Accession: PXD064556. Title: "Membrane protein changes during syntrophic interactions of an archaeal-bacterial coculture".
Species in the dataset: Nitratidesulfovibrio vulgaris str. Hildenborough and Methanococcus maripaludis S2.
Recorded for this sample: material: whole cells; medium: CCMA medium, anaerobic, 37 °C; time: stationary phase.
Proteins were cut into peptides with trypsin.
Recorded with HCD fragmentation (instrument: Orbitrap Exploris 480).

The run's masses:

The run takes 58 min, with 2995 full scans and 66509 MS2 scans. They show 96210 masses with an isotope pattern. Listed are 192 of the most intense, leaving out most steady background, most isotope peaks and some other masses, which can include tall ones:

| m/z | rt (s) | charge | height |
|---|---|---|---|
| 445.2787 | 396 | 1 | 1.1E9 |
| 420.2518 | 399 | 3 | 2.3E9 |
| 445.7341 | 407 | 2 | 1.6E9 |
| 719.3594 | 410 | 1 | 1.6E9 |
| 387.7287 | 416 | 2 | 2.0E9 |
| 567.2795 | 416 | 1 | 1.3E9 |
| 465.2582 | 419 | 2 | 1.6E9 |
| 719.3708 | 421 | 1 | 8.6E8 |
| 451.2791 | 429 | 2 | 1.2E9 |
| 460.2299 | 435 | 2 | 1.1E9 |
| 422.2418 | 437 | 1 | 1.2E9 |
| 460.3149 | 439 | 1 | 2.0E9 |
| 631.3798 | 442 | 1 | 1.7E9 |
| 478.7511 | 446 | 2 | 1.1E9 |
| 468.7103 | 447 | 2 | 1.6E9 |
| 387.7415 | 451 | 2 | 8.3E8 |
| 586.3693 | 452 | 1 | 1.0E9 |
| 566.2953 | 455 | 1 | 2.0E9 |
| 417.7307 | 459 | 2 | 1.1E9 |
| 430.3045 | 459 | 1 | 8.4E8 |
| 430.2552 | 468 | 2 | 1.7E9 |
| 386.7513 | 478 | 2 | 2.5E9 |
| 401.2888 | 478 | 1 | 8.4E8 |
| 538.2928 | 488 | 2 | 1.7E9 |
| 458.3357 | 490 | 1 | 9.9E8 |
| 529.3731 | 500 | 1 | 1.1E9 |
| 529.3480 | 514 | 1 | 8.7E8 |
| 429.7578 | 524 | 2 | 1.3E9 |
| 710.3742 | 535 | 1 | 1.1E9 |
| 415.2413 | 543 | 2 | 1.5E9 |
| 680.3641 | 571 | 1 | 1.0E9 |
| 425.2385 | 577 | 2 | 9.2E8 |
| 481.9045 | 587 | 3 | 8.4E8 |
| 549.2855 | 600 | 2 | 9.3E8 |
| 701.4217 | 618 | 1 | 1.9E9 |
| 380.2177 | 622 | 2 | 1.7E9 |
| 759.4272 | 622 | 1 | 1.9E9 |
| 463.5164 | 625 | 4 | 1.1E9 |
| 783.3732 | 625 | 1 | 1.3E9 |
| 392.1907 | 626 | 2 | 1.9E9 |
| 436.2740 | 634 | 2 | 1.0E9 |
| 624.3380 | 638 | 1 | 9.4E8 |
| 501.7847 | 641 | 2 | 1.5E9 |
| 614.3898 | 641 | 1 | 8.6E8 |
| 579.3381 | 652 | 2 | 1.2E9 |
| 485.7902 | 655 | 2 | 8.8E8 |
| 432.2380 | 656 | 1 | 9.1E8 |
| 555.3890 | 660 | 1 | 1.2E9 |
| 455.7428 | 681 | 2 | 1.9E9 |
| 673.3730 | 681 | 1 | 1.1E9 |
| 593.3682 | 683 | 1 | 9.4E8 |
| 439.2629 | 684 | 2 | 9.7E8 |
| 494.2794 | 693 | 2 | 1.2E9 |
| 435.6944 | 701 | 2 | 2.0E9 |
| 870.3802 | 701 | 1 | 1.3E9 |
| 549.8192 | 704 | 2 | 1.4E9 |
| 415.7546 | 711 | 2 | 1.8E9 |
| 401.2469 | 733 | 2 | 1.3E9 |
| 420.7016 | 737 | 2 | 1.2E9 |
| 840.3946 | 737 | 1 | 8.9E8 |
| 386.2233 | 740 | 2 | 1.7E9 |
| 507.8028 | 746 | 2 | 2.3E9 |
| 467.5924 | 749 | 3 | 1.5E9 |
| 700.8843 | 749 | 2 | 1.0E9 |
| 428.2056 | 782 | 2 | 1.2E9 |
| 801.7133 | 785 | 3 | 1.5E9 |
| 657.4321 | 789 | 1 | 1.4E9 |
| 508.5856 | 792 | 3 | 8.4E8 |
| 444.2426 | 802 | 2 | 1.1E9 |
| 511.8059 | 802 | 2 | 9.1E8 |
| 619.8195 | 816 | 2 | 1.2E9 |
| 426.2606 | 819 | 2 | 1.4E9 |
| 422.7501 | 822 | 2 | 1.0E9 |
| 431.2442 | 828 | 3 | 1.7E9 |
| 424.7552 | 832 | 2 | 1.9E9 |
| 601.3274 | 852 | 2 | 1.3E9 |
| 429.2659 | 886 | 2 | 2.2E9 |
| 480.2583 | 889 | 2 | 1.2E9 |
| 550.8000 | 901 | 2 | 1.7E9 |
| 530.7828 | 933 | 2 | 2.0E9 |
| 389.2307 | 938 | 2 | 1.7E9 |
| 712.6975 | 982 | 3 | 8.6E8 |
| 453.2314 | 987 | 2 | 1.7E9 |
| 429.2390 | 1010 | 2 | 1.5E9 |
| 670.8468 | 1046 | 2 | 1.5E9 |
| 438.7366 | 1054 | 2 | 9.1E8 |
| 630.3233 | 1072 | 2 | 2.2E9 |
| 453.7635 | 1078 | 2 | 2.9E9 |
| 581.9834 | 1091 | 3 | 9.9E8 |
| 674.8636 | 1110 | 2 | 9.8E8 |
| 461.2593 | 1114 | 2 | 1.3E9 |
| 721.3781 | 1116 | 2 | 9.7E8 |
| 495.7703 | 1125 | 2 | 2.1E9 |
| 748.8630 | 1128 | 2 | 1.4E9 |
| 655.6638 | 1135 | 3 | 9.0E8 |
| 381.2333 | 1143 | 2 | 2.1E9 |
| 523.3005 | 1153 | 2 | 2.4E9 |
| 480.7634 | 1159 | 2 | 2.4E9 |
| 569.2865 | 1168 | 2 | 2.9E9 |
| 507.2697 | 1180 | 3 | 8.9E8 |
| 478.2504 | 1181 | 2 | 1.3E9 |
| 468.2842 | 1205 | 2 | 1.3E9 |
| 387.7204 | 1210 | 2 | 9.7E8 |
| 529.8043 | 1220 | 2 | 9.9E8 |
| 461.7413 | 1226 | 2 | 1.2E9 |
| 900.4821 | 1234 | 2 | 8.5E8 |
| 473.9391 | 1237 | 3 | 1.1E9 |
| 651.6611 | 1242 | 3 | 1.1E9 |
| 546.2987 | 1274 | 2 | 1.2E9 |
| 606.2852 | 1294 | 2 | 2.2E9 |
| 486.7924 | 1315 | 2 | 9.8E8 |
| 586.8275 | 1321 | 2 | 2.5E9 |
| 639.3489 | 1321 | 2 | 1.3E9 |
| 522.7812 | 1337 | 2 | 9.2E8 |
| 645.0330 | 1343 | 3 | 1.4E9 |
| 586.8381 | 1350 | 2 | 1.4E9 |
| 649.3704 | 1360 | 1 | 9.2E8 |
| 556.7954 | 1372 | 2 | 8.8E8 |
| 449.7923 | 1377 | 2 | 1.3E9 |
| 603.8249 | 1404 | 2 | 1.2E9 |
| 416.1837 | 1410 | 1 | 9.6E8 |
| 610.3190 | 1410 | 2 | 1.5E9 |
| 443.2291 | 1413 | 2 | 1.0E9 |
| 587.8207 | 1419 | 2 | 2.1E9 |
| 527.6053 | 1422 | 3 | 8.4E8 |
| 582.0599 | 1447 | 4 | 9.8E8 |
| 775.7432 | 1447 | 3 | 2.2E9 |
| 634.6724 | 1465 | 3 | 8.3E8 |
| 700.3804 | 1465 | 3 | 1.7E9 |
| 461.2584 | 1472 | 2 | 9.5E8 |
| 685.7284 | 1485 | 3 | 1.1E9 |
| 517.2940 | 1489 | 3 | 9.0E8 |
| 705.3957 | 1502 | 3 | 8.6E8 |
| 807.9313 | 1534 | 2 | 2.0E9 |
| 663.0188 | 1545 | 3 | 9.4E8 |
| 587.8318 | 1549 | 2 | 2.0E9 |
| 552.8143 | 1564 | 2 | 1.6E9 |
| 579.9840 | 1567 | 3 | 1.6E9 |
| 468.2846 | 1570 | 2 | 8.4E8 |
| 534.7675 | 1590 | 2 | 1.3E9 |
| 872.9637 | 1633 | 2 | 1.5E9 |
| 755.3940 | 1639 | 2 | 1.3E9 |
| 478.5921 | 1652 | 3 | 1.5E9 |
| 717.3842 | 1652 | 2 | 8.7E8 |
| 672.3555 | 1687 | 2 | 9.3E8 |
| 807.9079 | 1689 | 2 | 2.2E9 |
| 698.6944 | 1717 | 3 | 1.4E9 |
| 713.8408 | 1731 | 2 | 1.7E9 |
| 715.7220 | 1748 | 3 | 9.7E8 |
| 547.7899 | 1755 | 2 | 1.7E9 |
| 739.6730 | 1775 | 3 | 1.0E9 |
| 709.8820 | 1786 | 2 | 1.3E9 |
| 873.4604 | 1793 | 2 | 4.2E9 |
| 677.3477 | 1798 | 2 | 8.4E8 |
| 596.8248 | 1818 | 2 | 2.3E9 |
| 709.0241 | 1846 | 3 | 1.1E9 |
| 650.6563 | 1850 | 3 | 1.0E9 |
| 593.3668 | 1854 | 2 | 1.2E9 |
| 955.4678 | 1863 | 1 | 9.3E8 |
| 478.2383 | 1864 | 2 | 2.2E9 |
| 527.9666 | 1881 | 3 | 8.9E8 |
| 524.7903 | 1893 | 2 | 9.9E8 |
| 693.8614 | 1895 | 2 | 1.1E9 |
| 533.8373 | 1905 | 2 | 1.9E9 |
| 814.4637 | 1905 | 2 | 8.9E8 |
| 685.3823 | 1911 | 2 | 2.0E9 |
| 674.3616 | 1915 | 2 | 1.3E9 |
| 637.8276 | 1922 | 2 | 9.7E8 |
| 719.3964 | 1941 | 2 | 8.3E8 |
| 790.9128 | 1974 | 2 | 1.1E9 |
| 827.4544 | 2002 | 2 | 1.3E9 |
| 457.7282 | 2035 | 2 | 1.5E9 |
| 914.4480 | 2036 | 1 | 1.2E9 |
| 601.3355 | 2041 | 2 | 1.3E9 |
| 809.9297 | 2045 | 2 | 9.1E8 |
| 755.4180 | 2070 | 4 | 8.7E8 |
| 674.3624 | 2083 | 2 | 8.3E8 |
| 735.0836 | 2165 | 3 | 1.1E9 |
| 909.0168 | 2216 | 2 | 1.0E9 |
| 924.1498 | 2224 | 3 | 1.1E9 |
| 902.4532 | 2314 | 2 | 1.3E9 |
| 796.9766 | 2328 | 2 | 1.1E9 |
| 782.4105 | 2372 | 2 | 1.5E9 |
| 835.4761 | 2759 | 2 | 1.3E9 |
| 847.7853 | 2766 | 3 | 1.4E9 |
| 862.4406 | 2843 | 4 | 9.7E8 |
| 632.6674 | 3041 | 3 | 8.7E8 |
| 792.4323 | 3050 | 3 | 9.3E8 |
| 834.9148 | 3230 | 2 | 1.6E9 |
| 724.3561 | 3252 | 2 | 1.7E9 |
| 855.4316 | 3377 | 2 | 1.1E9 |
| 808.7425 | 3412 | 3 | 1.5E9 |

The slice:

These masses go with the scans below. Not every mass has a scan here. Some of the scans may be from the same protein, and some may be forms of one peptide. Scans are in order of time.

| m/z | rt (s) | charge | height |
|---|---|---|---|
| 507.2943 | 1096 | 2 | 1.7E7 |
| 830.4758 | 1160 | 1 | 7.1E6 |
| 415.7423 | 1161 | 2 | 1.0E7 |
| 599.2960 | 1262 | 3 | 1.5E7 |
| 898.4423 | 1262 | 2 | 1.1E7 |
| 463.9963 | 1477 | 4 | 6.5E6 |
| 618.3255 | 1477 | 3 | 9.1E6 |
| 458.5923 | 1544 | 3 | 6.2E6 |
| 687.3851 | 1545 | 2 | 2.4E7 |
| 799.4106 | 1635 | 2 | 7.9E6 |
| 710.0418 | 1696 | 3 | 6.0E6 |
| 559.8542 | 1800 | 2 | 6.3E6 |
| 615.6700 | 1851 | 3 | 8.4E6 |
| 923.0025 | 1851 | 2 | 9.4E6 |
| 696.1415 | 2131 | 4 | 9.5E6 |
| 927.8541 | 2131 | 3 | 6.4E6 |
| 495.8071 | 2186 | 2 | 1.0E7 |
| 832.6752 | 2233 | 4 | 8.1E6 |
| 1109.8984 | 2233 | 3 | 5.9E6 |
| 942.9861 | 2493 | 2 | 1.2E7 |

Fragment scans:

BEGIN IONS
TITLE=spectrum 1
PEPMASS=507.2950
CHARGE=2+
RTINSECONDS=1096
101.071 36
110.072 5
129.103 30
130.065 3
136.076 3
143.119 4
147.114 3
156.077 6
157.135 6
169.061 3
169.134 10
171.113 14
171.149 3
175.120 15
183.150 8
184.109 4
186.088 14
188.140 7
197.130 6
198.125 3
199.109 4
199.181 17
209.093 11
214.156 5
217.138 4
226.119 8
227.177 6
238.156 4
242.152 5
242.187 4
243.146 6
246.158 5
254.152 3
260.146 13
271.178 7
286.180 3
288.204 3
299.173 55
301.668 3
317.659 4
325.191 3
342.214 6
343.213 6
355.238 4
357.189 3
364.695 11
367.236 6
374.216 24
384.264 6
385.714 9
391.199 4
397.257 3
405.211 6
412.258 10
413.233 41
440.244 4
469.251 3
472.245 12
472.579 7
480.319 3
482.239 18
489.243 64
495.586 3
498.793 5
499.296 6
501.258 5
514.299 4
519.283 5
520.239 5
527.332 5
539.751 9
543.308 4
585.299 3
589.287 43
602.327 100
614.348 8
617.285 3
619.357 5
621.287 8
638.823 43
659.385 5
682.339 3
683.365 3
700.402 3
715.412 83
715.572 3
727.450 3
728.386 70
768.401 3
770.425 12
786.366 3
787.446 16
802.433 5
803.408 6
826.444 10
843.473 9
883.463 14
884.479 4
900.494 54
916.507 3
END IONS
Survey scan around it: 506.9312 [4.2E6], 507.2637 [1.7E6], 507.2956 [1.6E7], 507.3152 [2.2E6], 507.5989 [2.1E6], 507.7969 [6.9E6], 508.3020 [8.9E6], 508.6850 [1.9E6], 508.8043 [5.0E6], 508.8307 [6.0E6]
Match: LGQLIDQAR
Confidence in the match: firm
Identified fragments: 101.071 [imm. Q]; 143.119 [a2]; 171.113 [b2]; 175.120 [y1]; 186.088 [internal GQ]; 199.181 [internal LI-28]; 214.156 [internal QL-28]; 227.177 [internal LI]; 242.152 [internal QL]; 246.158 [y2]; 271.178 [a3]; 299.173 [b3]; 301.668 [y5^2]; 355.238 [internal QLI]; 357.189 [y3-17]; 374.216 [y3]; 384.264 [a4]; 412.258 [b4]; 413.233 [y7-18^2]; 489.243 [y4]; 585.299 [y5-17]; 602.327 [y5]; 715.412 [y6]; 826.444 [y7-17]; 843.473 [y7]; 883.463 [y8-17]; 900.494 [y8]

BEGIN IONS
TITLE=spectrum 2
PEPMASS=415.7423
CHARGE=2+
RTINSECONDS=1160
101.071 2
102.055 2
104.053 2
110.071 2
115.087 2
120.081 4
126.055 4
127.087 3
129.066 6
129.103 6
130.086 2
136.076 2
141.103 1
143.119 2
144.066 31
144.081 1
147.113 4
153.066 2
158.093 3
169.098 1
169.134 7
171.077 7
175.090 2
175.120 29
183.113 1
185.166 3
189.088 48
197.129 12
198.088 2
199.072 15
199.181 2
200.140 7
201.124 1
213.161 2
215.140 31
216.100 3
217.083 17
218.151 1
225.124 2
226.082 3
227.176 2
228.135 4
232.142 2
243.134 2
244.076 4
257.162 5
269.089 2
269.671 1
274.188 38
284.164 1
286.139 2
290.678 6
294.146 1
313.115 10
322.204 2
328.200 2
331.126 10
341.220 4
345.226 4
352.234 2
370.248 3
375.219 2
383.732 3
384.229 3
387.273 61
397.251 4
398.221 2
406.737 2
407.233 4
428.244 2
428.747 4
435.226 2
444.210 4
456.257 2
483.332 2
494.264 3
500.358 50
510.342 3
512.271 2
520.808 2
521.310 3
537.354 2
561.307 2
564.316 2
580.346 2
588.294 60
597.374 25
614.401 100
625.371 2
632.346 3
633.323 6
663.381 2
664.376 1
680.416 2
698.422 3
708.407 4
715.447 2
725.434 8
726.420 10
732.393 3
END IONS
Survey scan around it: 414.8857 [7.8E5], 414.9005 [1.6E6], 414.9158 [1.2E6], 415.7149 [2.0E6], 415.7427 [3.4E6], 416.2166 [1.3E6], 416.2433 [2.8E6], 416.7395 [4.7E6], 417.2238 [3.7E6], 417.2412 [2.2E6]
Match: DTNLLVR
Confidence in the match: firm
Identified fragments: 158.093 [y1-17]; 175.120 [y1]; 185.166 [internal LV-28]; 189.088 [a2]; 198.088 [internal TN-18]; 199.072 [b2-18]; 199.181 [internal LL-28]; 200.140 [internal NL-28]; 213.161 [internal LV]; 216.100 [internal TN]; 217.083 [b2]; 227.176 [internal LL]; 228.135 [internal NL]; 257.162 [y2-17]; 274.188 [y2]; 313.115 [b3-18]; 331.126 [b3]; 341.220 [internal NLL]; 370.248 [y3-17]; 387.273 [y3]; 406.737 [parent-18^2]; 444.210 [b4]; 483.332 [y4-17]; 500.358 [y4]; 597.374 [y5-17]; 614.401 [y5]; 698.422 [y6-17]; 715.447 [y6]

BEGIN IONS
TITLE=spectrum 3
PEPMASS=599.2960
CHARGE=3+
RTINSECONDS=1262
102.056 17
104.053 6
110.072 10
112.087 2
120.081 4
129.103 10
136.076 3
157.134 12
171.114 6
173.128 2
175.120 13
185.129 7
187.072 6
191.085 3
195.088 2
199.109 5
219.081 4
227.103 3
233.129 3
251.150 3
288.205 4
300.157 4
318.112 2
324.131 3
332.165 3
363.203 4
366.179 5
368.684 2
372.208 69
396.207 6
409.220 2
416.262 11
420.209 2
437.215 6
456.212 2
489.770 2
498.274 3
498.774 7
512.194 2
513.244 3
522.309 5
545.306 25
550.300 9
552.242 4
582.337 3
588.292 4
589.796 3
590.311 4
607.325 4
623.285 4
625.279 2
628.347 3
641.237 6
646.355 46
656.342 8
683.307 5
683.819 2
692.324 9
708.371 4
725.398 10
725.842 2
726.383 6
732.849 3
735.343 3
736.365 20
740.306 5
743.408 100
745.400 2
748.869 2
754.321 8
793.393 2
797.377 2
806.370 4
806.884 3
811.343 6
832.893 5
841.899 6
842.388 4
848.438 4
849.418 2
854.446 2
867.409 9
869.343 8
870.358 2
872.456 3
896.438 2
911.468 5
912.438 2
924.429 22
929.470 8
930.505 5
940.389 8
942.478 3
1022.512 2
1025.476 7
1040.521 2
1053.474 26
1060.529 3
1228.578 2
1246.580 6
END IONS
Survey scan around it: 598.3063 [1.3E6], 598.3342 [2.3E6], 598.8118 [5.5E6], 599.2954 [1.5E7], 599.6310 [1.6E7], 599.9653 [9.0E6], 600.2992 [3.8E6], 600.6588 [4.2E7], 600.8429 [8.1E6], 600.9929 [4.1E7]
Match: LADIHGEMGEPTEQLR
Confidence in the match: firm
Identified fragments: 102.056 [imm. E]; 104.053 [imm. M]; 110.072 [imm. H]; 112.087 [imm. R-17]; 157.134 [a2]; 171.114 [internal PT-28]; 175.120 [y1]; 185.129 [b2]; 187.072 [internal AD]; 195.088 [internal HG]; 199.109 [internal PT]; 227.103 [internal EP]; 251.150 [internal IH]; 288.205 [y2]; 300.157 [b3]; 318.112 [internal GEM]; 324.131 [internal HGE]; 363.203 [y6-18^2]; 366.179 [internal DIH]; 368.684 [b7^2]; 372.208 [y6^2]; 416.262 [y3]; 437.215 [internal ADIH]; 456.212 [internal PTEQ]; 522.309 [a5]; 545.306 [y4]; 550.300 [b5]; 607.325 [b6]; 628.347 [y5-18]; 646.355 [y5]; 692.324 [y12^2]; 708.371 [a7]; 725.398 [y6-18]; 726.383 [y6-17]; 736.365 [b7]; 743.408 [y6]; 748.869 [y13^2]; 797.377 [y14-18^2]; 832.893 [y15-18^2]; 841.899 [y15^2]; 854.446 [y7-18]; 867.409 [b8]; 872.456 [y7]; 896.438 [a9]; 911.468 [y8-18]; 912.438 [y8-17]; 924.429 [b9]; 929.470 [y8]; 1025.476 [a10]; 1053.474 [b10]; 1228.578 [y11-18]; 1246.580 [y11]

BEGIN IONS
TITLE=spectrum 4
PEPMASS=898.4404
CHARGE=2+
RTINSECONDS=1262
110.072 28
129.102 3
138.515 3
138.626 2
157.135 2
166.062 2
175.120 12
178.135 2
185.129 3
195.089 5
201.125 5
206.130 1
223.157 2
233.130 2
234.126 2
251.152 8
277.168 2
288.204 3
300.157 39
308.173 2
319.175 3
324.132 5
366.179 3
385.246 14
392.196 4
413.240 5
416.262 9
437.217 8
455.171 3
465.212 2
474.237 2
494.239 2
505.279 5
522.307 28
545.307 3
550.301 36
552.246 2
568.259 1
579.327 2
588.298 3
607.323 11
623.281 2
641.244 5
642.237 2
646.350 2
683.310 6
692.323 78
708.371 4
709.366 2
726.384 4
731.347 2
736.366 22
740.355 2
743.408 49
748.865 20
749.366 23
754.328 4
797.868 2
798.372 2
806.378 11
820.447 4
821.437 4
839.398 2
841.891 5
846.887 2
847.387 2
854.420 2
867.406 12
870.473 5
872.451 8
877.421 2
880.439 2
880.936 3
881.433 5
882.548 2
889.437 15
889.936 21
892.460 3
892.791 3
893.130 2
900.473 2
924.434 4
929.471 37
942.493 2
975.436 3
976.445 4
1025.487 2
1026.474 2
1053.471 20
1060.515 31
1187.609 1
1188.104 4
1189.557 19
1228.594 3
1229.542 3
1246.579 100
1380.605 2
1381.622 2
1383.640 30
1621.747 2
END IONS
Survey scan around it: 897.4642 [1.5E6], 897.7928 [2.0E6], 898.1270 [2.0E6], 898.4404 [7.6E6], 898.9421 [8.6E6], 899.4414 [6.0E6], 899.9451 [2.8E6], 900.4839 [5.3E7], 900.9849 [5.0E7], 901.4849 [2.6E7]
Same neutral mass as scan 3, in a different charge state and at about the same time. The peaks in common include that scan's y5, y6, y7, y8, y11, y12^2, y13^2 and y15^2.
Match: LADIHGEMGEPTEQLR
Confidence in the match: firm
Identified fragments: 110.072 [imm. H]; 157.135 [a2]; 175.120 [y1]; 185.129 [b2]; 195.089 [internal HG]; 223.157 [internal IH-28]; 251.152 [internal IH]; 288.204 [y2]; 300.157 [b3]; 308.173 [internal IHG]; 324.132 [internal HGE]; 366.179 [internal DIH]; 385.246 [a4]; 413.240 [b4]; 416.262 [y3]; 437.217 [internal ADIH]; 455.171 [internal HGEM]; 522.307 [a5]; 545.307 [y4]; 550.301 [b5]; 579.327 [a6]; 607.323 [b6]; 646.350 [y5]; 692.323 [y12^2]; 708.371 [a7]; 726.384 [y6-17]; 736.366 [b7]; 740.355 [y13-17^2]; 743.408 [y6]; 748.865 [y13^2]; 749.366 [y13^2 13C]; 797.868 [y14-17^2]; 798.372 [y14-17^2 13C]; 806.378 [y14^2]; 841.891 [y15^2]; 867.406 [b8]; 872.451 [y7]; 889.437 [parent-18^2]; 889.936 [parent-18^2 13C]; 924.434 [b9]; 929.471 [y8]; 1053.471 [b10]; 1060.515 [y9]; 1189.557 [y10]; 1229.542 [y11-17]; 1246.579 [y11]; 1380.605 [b13]; 1383.640 [y12]; 1621.747 [b15]

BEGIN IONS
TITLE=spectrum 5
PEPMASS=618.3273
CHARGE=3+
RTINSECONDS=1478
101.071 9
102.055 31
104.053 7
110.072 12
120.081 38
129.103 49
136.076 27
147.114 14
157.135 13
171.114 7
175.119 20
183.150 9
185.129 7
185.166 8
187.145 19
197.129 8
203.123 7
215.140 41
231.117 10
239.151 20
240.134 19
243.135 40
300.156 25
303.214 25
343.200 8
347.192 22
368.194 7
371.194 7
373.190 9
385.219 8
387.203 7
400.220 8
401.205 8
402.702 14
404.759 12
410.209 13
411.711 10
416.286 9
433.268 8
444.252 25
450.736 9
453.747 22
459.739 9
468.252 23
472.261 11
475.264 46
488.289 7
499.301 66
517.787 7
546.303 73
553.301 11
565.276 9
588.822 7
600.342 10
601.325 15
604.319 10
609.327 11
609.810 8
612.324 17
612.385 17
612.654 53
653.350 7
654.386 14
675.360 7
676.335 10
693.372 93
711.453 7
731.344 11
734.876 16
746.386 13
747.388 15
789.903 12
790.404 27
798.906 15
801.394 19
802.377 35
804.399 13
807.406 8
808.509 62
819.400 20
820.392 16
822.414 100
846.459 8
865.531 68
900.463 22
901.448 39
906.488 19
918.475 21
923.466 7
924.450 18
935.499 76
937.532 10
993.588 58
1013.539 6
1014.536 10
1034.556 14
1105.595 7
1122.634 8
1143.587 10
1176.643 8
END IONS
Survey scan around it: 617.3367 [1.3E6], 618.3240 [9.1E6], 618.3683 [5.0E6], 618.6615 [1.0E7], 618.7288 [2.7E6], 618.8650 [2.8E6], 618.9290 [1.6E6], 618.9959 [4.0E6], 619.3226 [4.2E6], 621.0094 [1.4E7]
Match: QKQYEAAVLEFAGDRK
Confidence in the match: firm
Identified fragments: 101.071 [a1]; 102.055 [imm. E]; 120.081 [imm. F]; 129.103 [y1-18]; 136.076 [imm. Y]; 147.114 [y1]; 171.114 [internal AV]; 239.151 [b2-18]; 240.134 [b2-17]; 303.214 [y2]; 347.192 [y6^2]; 368.194 [b3-17]; 385.219 [b3]; 401.205 [b7-18^2]; 402.702 [y7-18^2]; 410.209 [b7^2]; 411.711 [y7^2]; 450.736 [b8-18^2]; 459.739 [b8^2]; 468.252 [y8^2]; 475.264 [y4]; 517.787 [y9^2]; 546.303 [y5]; 553.301 [y10^2]; 588.822 [y11^2]; 612.324 [parent-18^3]; 612.654 [parent-17^3]; 653.350 [y12^2]; 675.360 [y6-18]; 676.335 [y6-17]; 693.372 [y6]; 731.344 [b6-17]; 734.876 [y13^2]; 789.903 [y14-18^2]; 790.404 [y14-17^2]; 798.906 [y14^2]; 801.394 [b7-18]; 802.377 [b7-17]; 804.399 [y7-18]; 819.400 [b7]; 822.414 [y7]; 900.463 [b8-18]; 901.448 [b8-17]; 918.475 [b8]; 935.499 [y8]; 1013.539 [b9-18]; 1014.536 [b9-17]; 1034.556 [y9]; 1105.595 [y10]; 1143.587 [b10-17]; 1176.643 [y11]
Probable second peptide in the scan: LEGAGPVLPQVR (2+, m/z 618.37): 175.119 [y1]; 243.135 [b2]; 300.156 [b3]; 371.194 [b4]; 499.301 [y4]; 612.385 [y5]; 711.453 [y6]; 808.509 [y7]; 865.531 [y8]; 993.588 [y10]; 1122.634 [y11]

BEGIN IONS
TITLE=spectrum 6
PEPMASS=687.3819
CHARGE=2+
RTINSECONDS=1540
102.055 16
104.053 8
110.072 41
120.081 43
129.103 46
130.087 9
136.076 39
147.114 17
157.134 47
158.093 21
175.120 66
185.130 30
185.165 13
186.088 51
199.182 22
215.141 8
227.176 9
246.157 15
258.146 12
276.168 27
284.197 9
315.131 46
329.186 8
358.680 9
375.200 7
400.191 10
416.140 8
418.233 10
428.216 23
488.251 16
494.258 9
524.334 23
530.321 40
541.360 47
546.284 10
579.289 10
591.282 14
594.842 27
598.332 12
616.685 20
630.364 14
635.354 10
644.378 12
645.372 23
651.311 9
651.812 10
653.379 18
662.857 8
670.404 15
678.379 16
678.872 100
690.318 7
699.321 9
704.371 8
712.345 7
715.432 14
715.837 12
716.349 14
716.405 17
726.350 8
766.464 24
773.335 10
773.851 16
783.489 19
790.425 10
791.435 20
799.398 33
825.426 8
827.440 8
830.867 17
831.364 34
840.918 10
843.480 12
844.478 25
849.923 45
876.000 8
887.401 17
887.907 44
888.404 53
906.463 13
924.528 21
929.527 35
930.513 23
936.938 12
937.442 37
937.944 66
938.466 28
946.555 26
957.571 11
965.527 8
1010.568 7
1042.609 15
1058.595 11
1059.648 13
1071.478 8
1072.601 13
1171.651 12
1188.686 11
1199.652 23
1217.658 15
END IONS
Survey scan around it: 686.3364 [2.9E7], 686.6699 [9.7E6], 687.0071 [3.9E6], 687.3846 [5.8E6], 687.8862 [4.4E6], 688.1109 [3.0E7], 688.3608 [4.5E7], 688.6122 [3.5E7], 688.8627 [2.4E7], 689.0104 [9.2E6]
Match: NAELYLEPLRR
Confidence in the match: firm
Identified fragments: 102.055 [imm. E]; 136.076 [imm. Y]; 158.093 [a2]; 175.120 [y1]; 186.088 [b2]; 315.131 [b3]; 428.216 [b4]; 524.334 [y4-17]; 530.321 [y8^2]; 541.360 [y4]; 591.282 [b5]; 594.842 [y9^2]; 630.364 [y10^2]; 653.379 [y5-17]; 670.404 [y5]; 678.379 [parent-18^2]; 678.872 [parent-17^2]; 704.371 [b6]; 766.464 [y6-17]; 783.489 [y6]; 929.527 [y7-17]; 946.555 [y7]; 1042.609 [y8-17]; 1059.648 [y8]; 1171.651 [y9-17]; 1188.686 [y9]; 1199.652 [b10]
Probable second peptide in the scan: LLGKDTYFLTGTDEHGDKIVQAAEK (4+, m/z 688.11): 147.114 [y1]; 227.176 [b2]; 284.197 [b3]; 418.233 [y4]; 791.435 [b7]; 1058.595 [y10]

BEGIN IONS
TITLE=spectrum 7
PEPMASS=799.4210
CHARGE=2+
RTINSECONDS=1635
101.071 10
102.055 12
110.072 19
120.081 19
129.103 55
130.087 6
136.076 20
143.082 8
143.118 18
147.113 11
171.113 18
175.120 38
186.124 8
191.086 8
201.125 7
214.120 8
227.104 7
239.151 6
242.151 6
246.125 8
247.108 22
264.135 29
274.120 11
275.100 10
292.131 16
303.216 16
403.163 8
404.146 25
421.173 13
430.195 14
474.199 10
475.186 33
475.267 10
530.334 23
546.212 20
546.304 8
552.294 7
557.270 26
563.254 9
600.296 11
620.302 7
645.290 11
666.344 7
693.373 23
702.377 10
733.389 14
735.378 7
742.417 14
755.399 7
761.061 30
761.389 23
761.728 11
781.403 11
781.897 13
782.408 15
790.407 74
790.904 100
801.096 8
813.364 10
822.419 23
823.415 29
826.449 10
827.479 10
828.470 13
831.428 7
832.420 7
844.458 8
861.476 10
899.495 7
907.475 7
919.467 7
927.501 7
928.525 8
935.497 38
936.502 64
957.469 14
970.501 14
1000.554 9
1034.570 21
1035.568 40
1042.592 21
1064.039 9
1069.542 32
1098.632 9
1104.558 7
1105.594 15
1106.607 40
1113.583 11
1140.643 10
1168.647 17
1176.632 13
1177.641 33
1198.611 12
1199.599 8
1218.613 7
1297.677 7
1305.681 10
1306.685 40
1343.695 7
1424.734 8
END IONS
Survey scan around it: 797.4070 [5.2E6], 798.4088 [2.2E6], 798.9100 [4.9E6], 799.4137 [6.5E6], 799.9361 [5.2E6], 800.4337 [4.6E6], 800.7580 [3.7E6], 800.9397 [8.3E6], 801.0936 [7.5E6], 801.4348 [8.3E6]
Match: QYEAAVLEFAGDRK isolated at M+1
Confidence in the match: good
Identified fragments: 101.071 [a1]; 102.055 [imm. E]; 120.081 [imm. F]; 129.103 [y1-18]; 130.087 [y1-17]; 136.076 [imm. Y]; 147.113 [y1]; 242.151 [internal AAV]; 264.135 [a2]; 274.120 [b2-18]; 275.100 [b2-17]; 292.131 [b2]; 303.216 [y2]; 403.163 [b3-18]; 404.146 [b3-17]; 421.173 [b3]; 474.199 [b4-18]; 475.186 [b4-17]; 475.267 [y4]; 546.212 [b5-17]; 546.304 [y5]; 563.254 [b5]; 645.290 [b6-17]; 693.373 [y6]; 790.407 [parent-17^2]; 790.904 [parent-17^2 13C]; 822.419 [y7]; 823.415 [y7 13C]; 935.497 [y8]; 936.502 [y8 13C]; 1034.570 [y9]; 1035.568 [y9 13C]; 1104.558 [b10-18]; 1105.594 [y10]; 1106.607 [y10 13C]; 1176.632 [y11]; 1177.641 [y11 13C]; 1305.681 [y12]; 1306.685 [y12 13C]

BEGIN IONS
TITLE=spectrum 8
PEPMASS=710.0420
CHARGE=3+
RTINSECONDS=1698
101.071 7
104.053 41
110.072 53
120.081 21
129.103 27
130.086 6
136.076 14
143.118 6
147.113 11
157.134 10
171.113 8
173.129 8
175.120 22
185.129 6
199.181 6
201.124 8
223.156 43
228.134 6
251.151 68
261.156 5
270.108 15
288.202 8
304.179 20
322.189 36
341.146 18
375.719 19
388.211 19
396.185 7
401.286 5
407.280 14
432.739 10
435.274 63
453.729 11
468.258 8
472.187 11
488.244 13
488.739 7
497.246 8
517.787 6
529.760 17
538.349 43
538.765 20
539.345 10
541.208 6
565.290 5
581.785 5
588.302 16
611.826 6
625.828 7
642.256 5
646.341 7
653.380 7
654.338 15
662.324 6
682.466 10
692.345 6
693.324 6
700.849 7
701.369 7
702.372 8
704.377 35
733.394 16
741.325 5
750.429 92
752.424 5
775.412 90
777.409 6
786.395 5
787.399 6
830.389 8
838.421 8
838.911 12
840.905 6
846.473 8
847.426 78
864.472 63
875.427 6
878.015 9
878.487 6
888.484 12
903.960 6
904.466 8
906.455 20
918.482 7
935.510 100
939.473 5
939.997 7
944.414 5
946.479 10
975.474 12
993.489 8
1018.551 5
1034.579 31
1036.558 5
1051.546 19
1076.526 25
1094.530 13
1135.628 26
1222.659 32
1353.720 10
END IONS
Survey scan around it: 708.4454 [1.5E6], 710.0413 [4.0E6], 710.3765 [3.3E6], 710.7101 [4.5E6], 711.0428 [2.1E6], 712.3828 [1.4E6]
Match: HLAIPGDAMSTVANPDHILR
Confidence in the match: firm
Identified fragments: 104.053 [imm. M]; 110.072 [imm. H]; 143.118 [internal VA-28]; 157.134 [internal LA-28]; 171.113 [internal VA]; 173.129 [internal TV-28]; 175.120 [y1]; 185.129 [internal LA]; 201.124 [internal TV]; 223.156 [a2]; 251.151 [b2]; 270.108 [internal PGD]; 288.202 [y2]; 304.179 [b3-18]; 322.189 [b3]; 341.146 [internal PGDA]; 375.719 [y6^2]; 388.211 [b8^2]; 401.286 [y3]; 407.280 [a4]; 432.739 [y7^2]; 435.274 [b4]; 453.729 [b9^2]; 468.258 [y8^2]; 472.187 [internal PGDAM]; 488.244 [b10-18^2]; 497.246 [b10^2]; 517.787 [y9^2]; 538.349 [y4]; 538.765 [b11-18^2]; 588.302 [b12-18^2]; 611.826 [y11^2]; 653.380 [y5]; 704.377 [b7]; 750.429 [y6]; 775.412 [b8]; 838.421 [y16-18^2]; 838.911 [y16-17^2]; 847.426 [y16^2]; 864.472 [y7]; 903.960 [y17^2]; 904.466 [y17^2 13C]; 906.455 [b9]; 918.482 [y8-17]; 935.510 [y8]; 975.474 [b10-18]; 993.489 [b10]; 1034.579 [y9]; 1076.526 [b11-18]; 1094.530 [b11]; 1135.628 [y10]; 1222.659 [y11]

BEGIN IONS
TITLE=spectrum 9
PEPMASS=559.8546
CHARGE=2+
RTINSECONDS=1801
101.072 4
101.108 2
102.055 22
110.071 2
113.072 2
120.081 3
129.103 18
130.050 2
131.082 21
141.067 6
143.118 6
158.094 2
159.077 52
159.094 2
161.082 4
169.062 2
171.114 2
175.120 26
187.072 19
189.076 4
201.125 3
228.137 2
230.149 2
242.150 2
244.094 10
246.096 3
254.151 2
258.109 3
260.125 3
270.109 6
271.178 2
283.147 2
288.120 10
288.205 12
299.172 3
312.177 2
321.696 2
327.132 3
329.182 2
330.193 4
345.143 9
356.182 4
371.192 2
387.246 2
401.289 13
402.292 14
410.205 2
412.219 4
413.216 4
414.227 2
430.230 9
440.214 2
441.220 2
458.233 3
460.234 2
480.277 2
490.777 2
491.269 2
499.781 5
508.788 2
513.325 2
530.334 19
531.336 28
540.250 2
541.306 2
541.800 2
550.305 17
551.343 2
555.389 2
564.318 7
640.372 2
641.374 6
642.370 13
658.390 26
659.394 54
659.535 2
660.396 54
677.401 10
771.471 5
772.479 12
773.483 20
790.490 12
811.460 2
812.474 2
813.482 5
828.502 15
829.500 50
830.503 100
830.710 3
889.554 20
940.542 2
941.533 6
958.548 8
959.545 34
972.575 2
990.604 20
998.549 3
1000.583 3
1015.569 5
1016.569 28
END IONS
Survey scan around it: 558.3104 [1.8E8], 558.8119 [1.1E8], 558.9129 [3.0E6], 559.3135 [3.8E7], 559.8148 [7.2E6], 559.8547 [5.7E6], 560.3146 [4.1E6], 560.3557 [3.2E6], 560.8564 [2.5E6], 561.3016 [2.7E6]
Match: KTVLLFLER
Confidence in the match: good
Other candidates: KTVLLFELR - speculative
Identified fragments, taking the likeliest candidate: 101.108 [a1]; 102.055 [imm. E]; 120.081 [imm. F]; 158.094 [y1-17]; 175.120 [y1]; 230.149 [b2]; 551.343 [parent-17^2]; 555.389 [b5]; 564.318 [y4]; 659.394 [y5-18]; 677.401 [y5]; 772.479 [y6-18]; 790.490 [y6]; 889.554 [y7]; 990.604 [y8]
Probable second peptide in the scan: TGEGLQELLR (2+, m/z 558.31): 159.077 [b2]; 288.120 [b3]; 288.205 [y2]; 345.143 [b4]; 401.289 [y3]; 530.334 [y4]; 658.390 [y5]; 771.471 [y6]; 828.502 [y7]

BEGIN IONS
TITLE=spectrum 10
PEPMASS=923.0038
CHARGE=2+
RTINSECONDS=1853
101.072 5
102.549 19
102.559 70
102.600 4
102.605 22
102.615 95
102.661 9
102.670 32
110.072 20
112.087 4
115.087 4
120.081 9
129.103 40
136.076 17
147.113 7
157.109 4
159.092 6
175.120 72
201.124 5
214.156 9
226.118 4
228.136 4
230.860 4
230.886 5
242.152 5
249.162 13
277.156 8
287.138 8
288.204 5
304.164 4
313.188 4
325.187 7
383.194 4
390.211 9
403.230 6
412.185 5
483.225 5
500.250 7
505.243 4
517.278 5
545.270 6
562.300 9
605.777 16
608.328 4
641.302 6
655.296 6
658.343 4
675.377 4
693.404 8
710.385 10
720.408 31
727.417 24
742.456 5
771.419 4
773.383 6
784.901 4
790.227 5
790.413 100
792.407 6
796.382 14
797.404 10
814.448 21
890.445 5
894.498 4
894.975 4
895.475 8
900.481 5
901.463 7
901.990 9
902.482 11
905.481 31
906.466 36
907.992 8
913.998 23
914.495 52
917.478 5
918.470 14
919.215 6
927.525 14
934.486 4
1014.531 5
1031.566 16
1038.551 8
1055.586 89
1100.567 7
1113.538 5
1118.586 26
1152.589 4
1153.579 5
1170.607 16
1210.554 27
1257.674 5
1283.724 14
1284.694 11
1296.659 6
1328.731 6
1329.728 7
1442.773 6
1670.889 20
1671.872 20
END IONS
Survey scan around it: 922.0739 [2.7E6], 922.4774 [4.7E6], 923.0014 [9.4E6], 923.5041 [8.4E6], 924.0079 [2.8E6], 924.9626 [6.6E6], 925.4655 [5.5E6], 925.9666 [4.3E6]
Match: YLERLDQLSPLNVER
Confidence in the match: firm
Identified fragments: 101.072 [imm. Q]; 112.087 [imm. R-17]; 136.076 [imm. Y]; 157.109 [y1-18]; 175.120 [y1]; 201.124 [internal LS]; 228.136 [internal LN]; 249.162 [a2]; 277.156 [b2]; 287.138 [y2-17]; 304.164 [y2]; 325.187 [internal PLN]; 403.230 [y3]; 500.250 [y4-17]; 517.278 [y4]; 545.270 [b4-17]; 562.300 [b4]; 608.328 [b10^2]; 658.343 [b5-17]; 675.377 [b5]; 710.385 [y6-17]; 720.408 [y12^2]; 727.417 [y6]; 771.419 [b13^2]; 773.383 [b6-17]; 790.413 [b6]; 797.404 [y7-17]; 814.448 [y7]; 913.998 [parent-18^2]; 914.495 [parent-17^2]; 918.470 [b7]; 927.525 [y8]; 1014.531 [b8-17]; 1031.566 [b8]; 1038.551 [y9-17]; 1055.586 [y9]; 1100.567 [b9-18]; 1118.586 [b9]; 1152.589 [y10-18]; 1153.579 [y10-17]; 1170.607 [y10]; 1328.731 [b11]; 1329.728 [b11 13C]; 1442.773 [b12]; 1670.889 [b14]
Probable second peptide in the scan: QIASQFDVELKLDQPQADAAGALAPSTEPGHDGASR (4+, m/z 923.46): 242.152 [b2]; 313.188 [b3]; 390.211 [y4]; 505.243 [y5]; 1210.554 [y12]

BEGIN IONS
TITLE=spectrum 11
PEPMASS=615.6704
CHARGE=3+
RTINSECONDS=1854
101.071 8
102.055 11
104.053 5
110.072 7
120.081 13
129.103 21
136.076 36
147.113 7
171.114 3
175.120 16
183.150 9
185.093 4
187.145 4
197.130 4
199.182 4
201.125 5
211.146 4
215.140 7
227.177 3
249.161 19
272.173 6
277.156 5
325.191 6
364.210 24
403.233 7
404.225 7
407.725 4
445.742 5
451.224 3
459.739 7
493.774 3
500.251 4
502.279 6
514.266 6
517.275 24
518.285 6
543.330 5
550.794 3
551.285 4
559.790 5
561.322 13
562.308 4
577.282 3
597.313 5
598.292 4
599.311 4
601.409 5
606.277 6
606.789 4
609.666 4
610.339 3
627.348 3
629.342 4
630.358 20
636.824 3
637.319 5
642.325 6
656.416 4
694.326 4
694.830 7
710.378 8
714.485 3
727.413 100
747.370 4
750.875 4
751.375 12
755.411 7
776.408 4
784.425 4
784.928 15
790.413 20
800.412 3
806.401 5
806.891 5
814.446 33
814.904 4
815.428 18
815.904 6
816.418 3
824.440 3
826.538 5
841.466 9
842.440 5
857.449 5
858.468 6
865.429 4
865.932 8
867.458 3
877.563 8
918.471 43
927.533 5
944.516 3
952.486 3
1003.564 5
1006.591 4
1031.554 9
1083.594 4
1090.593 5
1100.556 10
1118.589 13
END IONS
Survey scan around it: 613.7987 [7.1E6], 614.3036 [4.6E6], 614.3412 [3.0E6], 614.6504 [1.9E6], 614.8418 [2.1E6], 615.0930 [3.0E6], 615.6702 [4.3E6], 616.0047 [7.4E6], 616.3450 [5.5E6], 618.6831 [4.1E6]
Same neutral mass as scan 10, at another charge and at about the same time. Recurring here: that scan's b8, b9, y1, y3, y4, y6, y7 and y8.
Match: YLERLDQLSPLNVER
Confidence in the match: firm
Identified fragments: 101.071 [imm. Q]; 102.055 [imm. E]; 136.076 [imm. Y]; 175.120 [y1]; 183.150 [internal PL-28]; 185.093 [internal SP]; 201.125 [internal LS]; 211.146 [internal PL]; 249.161 [a2]; 277.156 [b2]; 325.191 [internal PLN]; 364.210 [y6^2]; 403.233 [y3]; 407.725 [y7^2]; 451.224 [b7-17^2]; 459.739 [b7^2]; 500.251 [y4-17]; 514.266 [internal ERLD]; 517.275 [y4]; 550.794 [b9-18^2]; 551.285 [b9-17^2]; 609.666 [parent-18^3]; 630.358 [y5]; 727.413 [y6]; 776.408 [y13-17^2]; 784.928 [y13^2]; 790.413 [b6]; 814.446 [y7]; 841.466 [y14^2]; 918.471 [b7]; 927.533 [y8]; 1003.564 [a8]; 1031.554 [b8]; 1090.593 [a9]; 1118.589 [b9]

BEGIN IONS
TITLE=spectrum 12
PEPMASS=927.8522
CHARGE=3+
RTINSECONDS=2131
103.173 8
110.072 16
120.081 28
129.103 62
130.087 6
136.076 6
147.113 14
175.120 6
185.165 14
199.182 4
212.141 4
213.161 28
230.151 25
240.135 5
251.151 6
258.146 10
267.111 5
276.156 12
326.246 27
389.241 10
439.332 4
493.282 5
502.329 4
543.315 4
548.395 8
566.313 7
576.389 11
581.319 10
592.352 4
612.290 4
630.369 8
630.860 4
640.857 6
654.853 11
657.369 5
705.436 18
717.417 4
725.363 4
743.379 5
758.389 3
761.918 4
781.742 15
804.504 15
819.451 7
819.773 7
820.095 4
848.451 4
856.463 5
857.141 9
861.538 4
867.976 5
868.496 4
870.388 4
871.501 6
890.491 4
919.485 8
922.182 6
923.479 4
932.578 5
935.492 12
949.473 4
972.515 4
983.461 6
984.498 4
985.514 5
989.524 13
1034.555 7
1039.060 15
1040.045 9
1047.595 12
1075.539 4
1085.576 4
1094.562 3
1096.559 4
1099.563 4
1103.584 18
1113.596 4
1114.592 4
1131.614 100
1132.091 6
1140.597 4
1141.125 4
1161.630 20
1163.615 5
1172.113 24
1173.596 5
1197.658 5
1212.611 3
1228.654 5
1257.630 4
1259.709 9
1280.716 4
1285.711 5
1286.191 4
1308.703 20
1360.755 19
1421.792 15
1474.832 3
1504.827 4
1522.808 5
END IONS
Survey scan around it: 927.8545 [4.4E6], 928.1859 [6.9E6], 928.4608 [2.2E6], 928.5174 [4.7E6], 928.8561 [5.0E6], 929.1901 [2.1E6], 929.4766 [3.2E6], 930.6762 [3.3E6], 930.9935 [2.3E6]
Match: LVLLHEVGADNFITKPVSMNTLIEK
Confidence in the match: firm
Identified fragments: 110.072 [imm. H]; 120.081 [imm. F]; 129.103 [y1-18]; 130.087 [y1-17]; 147.113 [y1]; 185.165 [a2]; 212.141 [internal TK-18]; 213.161 [b2]; 230.151 [internal TK]; 251.151 [internal LH]; 258.146 [y2-18]; 267.111 [internal HE]; 276.156 [y2]; 326.246 [b3]; 389.241 [y3]; 439.332 [b4]; 493.282 [internal LLHE]; 502.329 [y4]; 548.395 [a5]; 566.313 [y10^2]; 576.389 [b5]; 581.319 [b11^2]; 654.853 [b12^2]; 705.436 [b6]; 717.417 [y6]; 761.918 [b14^2]; 804.504 [b7]; 848.451 [y7]; 867.976 [y15^2]; 922.182 [parent-17^3]; 935.492 [y8]; 989.524 [y18^2]; 1034.555 [y9]; 1039.060 [y19^2]; 1047.595 [b10]; 1094.562 [y20-18^2]; 1103.584 [y20^2]; 1113.596 [y10-18]; 1114.592 [y10-17]; 1131.614 [y10]; 1132.091 [b21-17^2]; 1140.597 [b21^2]; 1161.630 [b11]; 1172.113 [y21^2]; 1228.654 [y22^2]; 1259.709 [y11]; 1308.703 [b12]; 1360.755 [y12]; 1421.792 [b13]; 1504.827 [b14-18]

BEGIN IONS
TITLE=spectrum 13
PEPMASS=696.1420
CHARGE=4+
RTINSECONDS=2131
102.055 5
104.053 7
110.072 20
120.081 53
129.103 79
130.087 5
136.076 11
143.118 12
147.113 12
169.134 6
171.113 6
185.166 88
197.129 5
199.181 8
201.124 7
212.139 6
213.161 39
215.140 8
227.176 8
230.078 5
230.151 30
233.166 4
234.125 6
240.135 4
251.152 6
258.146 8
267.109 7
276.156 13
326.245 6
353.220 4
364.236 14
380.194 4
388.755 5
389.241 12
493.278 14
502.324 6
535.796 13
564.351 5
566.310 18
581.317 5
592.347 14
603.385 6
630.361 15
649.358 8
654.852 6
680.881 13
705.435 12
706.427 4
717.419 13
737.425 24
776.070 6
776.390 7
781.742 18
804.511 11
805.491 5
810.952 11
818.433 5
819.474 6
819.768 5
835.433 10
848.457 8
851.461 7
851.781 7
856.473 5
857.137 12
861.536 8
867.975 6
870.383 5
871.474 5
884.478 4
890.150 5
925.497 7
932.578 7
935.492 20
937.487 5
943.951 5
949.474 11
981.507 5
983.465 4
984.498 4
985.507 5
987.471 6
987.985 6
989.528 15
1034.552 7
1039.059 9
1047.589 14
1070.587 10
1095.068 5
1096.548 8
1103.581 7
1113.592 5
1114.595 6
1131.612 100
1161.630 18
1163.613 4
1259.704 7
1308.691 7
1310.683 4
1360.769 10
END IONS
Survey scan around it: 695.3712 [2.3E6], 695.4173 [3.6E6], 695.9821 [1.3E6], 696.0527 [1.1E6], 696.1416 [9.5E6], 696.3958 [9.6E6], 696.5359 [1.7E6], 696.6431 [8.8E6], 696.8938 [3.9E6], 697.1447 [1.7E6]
Same neutral mass as scan 12, in a different charge state and at about the same time. Shared peaks include that scan's y10, y10^2, y11, y12, y15^2, y18^2, y19^2 and y20^2.
Match: LVLLHEVGADNFITKPVSMNTLIEK
Confidence in the match: firm
Identified fragments: 102.055 [imm. E]; 104.053 [imm. M]; 110.072 [imm. H]; 120.081 [imm. F]; 129.103 [y1-18]; 130.087 [y1-17]; 147.113 [y1]; 169.134 [internal PV-28]; 185.166 [a2]; 197.129 [internal PV]; 199.181 [internal LL-28]; 212.139 [internal TK-18]; 213.161 [b2]; 215.140 [internal IT]; 227.176 [internal LL]; 230.078 [internal DN]; 230.151 [internal TK]; 251.152 [internal LH]; 258.146 [y2-18]; 267.109 [internal HE]; 276.156 [y2]; 326.245 [b3]; 353.220 [b6^2]; 364.236 [internal LLH]; 380.194 [internal LHE]; 389.241 [y3]; 493.278 [internal LLHE]; 502.324 [y4]; 566.310 [y10^2]; 581.317 [b11^2]; 630.361 [y11^2]; 654.852 [b12^2]; 680.881 [y12^2]; 705.435 [b6]; 717.419 [y6]; 737.425 [y13^2]; 781.742 [y21^3]; 804.511 [b7]; 810.952 [y14^2]; 848.457 [y7]; 857.137 [y23^3]; 861.536 [b8]; 867.975 [y15^2]; 890.150 [y24^3]; 925.497 [y16^2]; 935.492 [y8]; 989.528 [y18^2]; 1034.552 [y9]; 1039.059 [y19^2]; 1047.589 [b10]; 1095.068 [y20-17^2]; 1103.581 [y20^2]; 1113.592 [y10-18]; 1114.595 [y10-17]; 1131.612 [y10]; 1161.630 [b11]; 1163.613 [y21-17^2]; 1259.704 [y11]; 1308.691 [b12]; 1360.769 [y12]

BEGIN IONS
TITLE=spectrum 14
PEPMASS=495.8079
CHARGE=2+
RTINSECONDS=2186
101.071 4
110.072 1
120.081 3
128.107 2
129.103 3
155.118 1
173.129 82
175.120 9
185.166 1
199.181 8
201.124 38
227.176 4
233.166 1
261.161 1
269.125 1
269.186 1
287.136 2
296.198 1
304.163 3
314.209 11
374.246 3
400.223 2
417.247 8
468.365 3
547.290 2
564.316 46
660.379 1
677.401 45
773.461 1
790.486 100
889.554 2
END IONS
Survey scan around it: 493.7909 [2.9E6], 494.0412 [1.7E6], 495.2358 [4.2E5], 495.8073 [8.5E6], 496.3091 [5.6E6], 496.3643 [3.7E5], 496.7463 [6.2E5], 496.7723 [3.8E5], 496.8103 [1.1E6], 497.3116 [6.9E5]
Relative to scan 9, this peptide measures about 128.09 Da lighter. The peaks in common include that scan's y1, y4, y5, y6 and y7.
Match: TVLLFLER
Confidence in the match: firm
Identified fragments: 120.081 [imm. F]; 173.129 [a2]; 175.120 [y1]; 199.181 [internal LL-28]; 201.124 [b2]; 227.176 [internal LL]; 233.166 [internal LF-28]; 261.161 [internal LF]; 287.136 [y2-17]; 296.198 [b3-18]; 304.163 [y2]; 314.209 [b3]; 374.246 [internal LLF]; 400.223 [y3-17]; 417.247 [y3]; 547.290 [y4-17]; 564.316 [y4]; 660.379 [y5-17]; 677.401 [y5]; 773.461 [y6-17]; 790.486 [y6]; 889.554 [y7]

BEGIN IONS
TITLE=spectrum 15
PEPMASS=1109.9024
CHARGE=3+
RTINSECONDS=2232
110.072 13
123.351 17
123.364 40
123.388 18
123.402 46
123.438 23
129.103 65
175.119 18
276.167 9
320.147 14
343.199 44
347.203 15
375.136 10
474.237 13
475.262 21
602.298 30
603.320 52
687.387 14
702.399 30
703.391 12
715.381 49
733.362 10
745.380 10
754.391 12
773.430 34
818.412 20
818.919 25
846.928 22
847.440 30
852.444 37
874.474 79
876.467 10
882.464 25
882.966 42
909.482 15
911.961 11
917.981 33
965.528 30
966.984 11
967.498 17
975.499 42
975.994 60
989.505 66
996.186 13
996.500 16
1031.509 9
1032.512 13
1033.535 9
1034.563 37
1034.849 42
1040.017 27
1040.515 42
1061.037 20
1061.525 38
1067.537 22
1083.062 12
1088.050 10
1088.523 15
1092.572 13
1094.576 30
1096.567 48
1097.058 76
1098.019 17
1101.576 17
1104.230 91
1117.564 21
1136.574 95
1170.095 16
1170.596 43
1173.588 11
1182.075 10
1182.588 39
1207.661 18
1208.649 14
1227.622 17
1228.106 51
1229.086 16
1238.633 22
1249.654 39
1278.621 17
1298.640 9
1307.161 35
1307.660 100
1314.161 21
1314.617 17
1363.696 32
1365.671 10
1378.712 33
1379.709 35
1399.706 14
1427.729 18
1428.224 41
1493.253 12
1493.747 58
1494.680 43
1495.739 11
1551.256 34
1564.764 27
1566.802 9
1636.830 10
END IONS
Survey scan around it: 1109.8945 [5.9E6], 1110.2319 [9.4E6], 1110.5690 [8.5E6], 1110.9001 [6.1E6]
Match: KVDMGAIHLELGNQEKADELFDTAVQQATR
Confidence in the match: firm
Identified fragments: 110.072 [imm. H]; 175.119 [y1]; 276.167 [y2]; 343.199 [b3]; 347.203 [y3]; 375.136 [internal DMGA]; 474.237 [b4]; 475.262 [y4]; 602.298 [b6]; 603.320 [y5]; 687.387 [a7]; 702.399 [y6]; 715.381 [b7]; 745.380 [b14-17^2]; 773.430 [y7]; 818.412 [b15^2]; 818.919 [b15^2 13C]; 846.928 [y15^2]; 852.444 [b8]; 874.474 [y8]; 882.464 [b16^2]; 882.966 [b16^2 13C]; 909.482 [b17-17^2]; 917.981 [b17^2]; 965.528 [b9]; 966.984 [b18-17^2]; 975.499 [b18^2]; 975.994 [b18^2 13C]; 989.505 [y9]; 1031.509 [b19-17^2]; 1032.512 [y18^2]; 1040.017 [b19^2]; 1040.515 [b19^2 13C]; 1088.050 [b20-17^2]; 1094.576 [b10]; 1096.567 [b20^2]; 1104.230 [parent-17^3]; 1117.564 [y20^2]; 1136.574 [y10]; 1170.095 [b21^2]; 1170.596 [b21^2 13C]; 1182.075 [y21^2]; 1207.661 [b11]; 1227.622 [b22^2]; 1238.633 [y22^2]; 1249.654 [y11]; 1298.640 [y23-17^2]; 1307.161 [y23^2]; 1307.660 [y23^2 13C]; 1363.696 [y24^2]; 1378.712 [b13]; 1379.709 [b13 13C]; 1427.729 [y26^2]; 1428.224 [y26^2 13C]; 1493.253 [y27^2]; 1493.747 [y13]; 1564.764 [y14]

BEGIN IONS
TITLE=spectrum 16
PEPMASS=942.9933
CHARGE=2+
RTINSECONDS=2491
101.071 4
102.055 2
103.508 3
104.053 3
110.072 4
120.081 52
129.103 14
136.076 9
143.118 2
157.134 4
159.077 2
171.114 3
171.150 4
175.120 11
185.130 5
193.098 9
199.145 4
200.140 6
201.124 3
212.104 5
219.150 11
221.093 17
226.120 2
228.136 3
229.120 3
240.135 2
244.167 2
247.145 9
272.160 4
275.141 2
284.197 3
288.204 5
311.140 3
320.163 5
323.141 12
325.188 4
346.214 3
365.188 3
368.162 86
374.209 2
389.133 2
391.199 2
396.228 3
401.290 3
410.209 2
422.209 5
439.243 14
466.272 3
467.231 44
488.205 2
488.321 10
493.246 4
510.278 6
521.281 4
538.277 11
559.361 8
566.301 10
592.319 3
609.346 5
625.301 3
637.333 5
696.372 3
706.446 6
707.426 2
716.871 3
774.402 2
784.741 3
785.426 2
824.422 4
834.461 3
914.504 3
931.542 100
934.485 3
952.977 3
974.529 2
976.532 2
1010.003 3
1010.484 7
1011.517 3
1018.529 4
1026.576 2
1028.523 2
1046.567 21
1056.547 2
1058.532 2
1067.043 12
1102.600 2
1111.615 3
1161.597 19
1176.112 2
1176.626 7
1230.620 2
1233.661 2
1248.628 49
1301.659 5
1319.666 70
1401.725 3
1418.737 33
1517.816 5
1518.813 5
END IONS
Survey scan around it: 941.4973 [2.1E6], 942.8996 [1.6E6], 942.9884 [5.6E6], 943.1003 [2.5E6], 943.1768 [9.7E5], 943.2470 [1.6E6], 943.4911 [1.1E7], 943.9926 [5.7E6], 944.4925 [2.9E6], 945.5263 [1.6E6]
Match: GYFVVASDDPQFASLLR
Confidence in the match: good
Identified fragments: 101.071 [imm. Q]; 120.081 [imm. F]; 136.076 [imm. Y]; 143.118 [internal VA-28]; 159.077 [internal AS]; 171.114 [internal VA]; 171.150 [internal VV-28]; 175.120 [y1]; 193.098 [a2]; 199.145 [internal VV]; 201.124 [internal SL]; 219.150 [internal FV-28]; 221.093 [b2]; 226.120 [internal PQ]; 247.145 [internal FV]; 272.160 [internal ASL]; 288.204 [y2]; 311.140 [internal YF]; 346.214 [internal FVV]; 368.162 [b3]; 389.133 [internal ASDD]; 401.290 [y3]; 410.209 [internal YFV]; 466.272 [y8^2]; 467.231 [b4]; 488.321 [y4]; 559.361 [y5]; 566.301 [b5]; 609.346 [a6]; 637.333 [b6]; 824.422 [y15-17^2]; 931.542 [y8]; 1046.567 [y9]; 1161.597 [y10]; 1230.620 [y11-18]; 1248.628 [y11]; 1301.659 [y12-18]; 1319.666 [y12]; 1418.737 [y13]; 1517.816 [y14]; 1518.813 [y14 13C]

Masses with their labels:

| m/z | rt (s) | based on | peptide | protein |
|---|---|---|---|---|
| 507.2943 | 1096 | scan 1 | LGQLIDQAR | TPR domain protein/response regulator receiver domain protein (Q727B8) |
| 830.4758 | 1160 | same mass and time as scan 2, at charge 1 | DTNLLVR | TPR domain protein/response regulator receiver domain protein (Q727B8) |
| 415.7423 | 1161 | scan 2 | DTNLLVR | TPR domain protein/response regulator receiver domain protein (Q727B8) |
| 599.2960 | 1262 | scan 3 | LADIHGEMGEPTEQLR | TPR domain protein/response regulator receiver domain protein (Q727B8) |
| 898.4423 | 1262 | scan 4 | LADIHGEMGEPTEQLR | TPR domain protein/response regulator receiver domain protein (Q727B8) |
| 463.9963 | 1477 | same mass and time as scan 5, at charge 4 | QKQYEAAVLEFAGDRK | TPR domain protein/response regulator receiver domain protein (Q727B8) |
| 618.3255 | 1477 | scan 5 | QKQYEAAVLEFAGDRK | TPR domain protein/response regulator receiver domain protein (Q727B8) |
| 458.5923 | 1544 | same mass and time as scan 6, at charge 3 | NAELYLEPLRR | TPR domain protein/response regulator receiver domain protein (Q727B8) |
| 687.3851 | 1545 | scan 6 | NAELYLEPLRR | TPR domain protein/response regulator receiver domain protein (Q727B8) |
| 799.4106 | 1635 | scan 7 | QYEAAVLEFAGDRK isolated at M+1 | TPR domain protein/response regulator receiver domain protein (Q727B8) |
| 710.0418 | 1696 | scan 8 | HLAIPGDAMSTVANPDHILR | TPR domain protein/response regulator receiver domain protein (Q727B8) |
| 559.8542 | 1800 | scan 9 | KTVLLFLER | TPR domain protein/response regulator receiver domain protein (Q727B8) |
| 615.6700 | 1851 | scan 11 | YLERLDQLSPLNVER | TPR domain protein/response regulator receiver domain protein (Q727B8) |
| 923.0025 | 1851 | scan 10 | YLERLDQLSPLNVER | TPR domain protein/response regulator receiver domain protein (Q727B8) |
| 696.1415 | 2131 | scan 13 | LVLLHEVGADNFITKPVSMNTLIEK | TPR domain protein/response regulator receiver domain protein (Q727B8) |
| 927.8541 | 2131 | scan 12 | LVLLHEVGADNFITKPVSMNTLIEK | TPR domain protein/response regulator receiver domain protein (Q727B8) |
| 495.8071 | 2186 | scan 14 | TVLLFLER | TPR domain protein/response regulator receiver domain protein (Q727B8) |
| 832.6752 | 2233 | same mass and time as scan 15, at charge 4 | KVDMGAIHLELGNQEKADELFDTAVQQATR | TPR domain protein/response regulator receiver domain protein (Q727B8) |
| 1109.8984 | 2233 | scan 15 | KVDMGAIHLELGNQEKADELFDTAVQQATR | TPR domain protein/response regulator receiver domain protein (Q727B8) |
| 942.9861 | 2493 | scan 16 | GYFVVASDDPQFASLLR | TPR domain protein/response regulator receiver domain protein (Q727B8) |

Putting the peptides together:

- Scans 1, 2, 3, 4, 5, 6, 7, 8, 9, 10, 11, 12, 13, 14, 15 and 16: 13 peptides of TPR domain protein/response regulator receiver domain protein (DVU_2937, Q727B8, Nitratidesulfovibrio vulgaris). These scans cover residues 11-43, 49-68, 78-86, 92-98, 121-145, 156-164 and 219-290 of its 451 residues.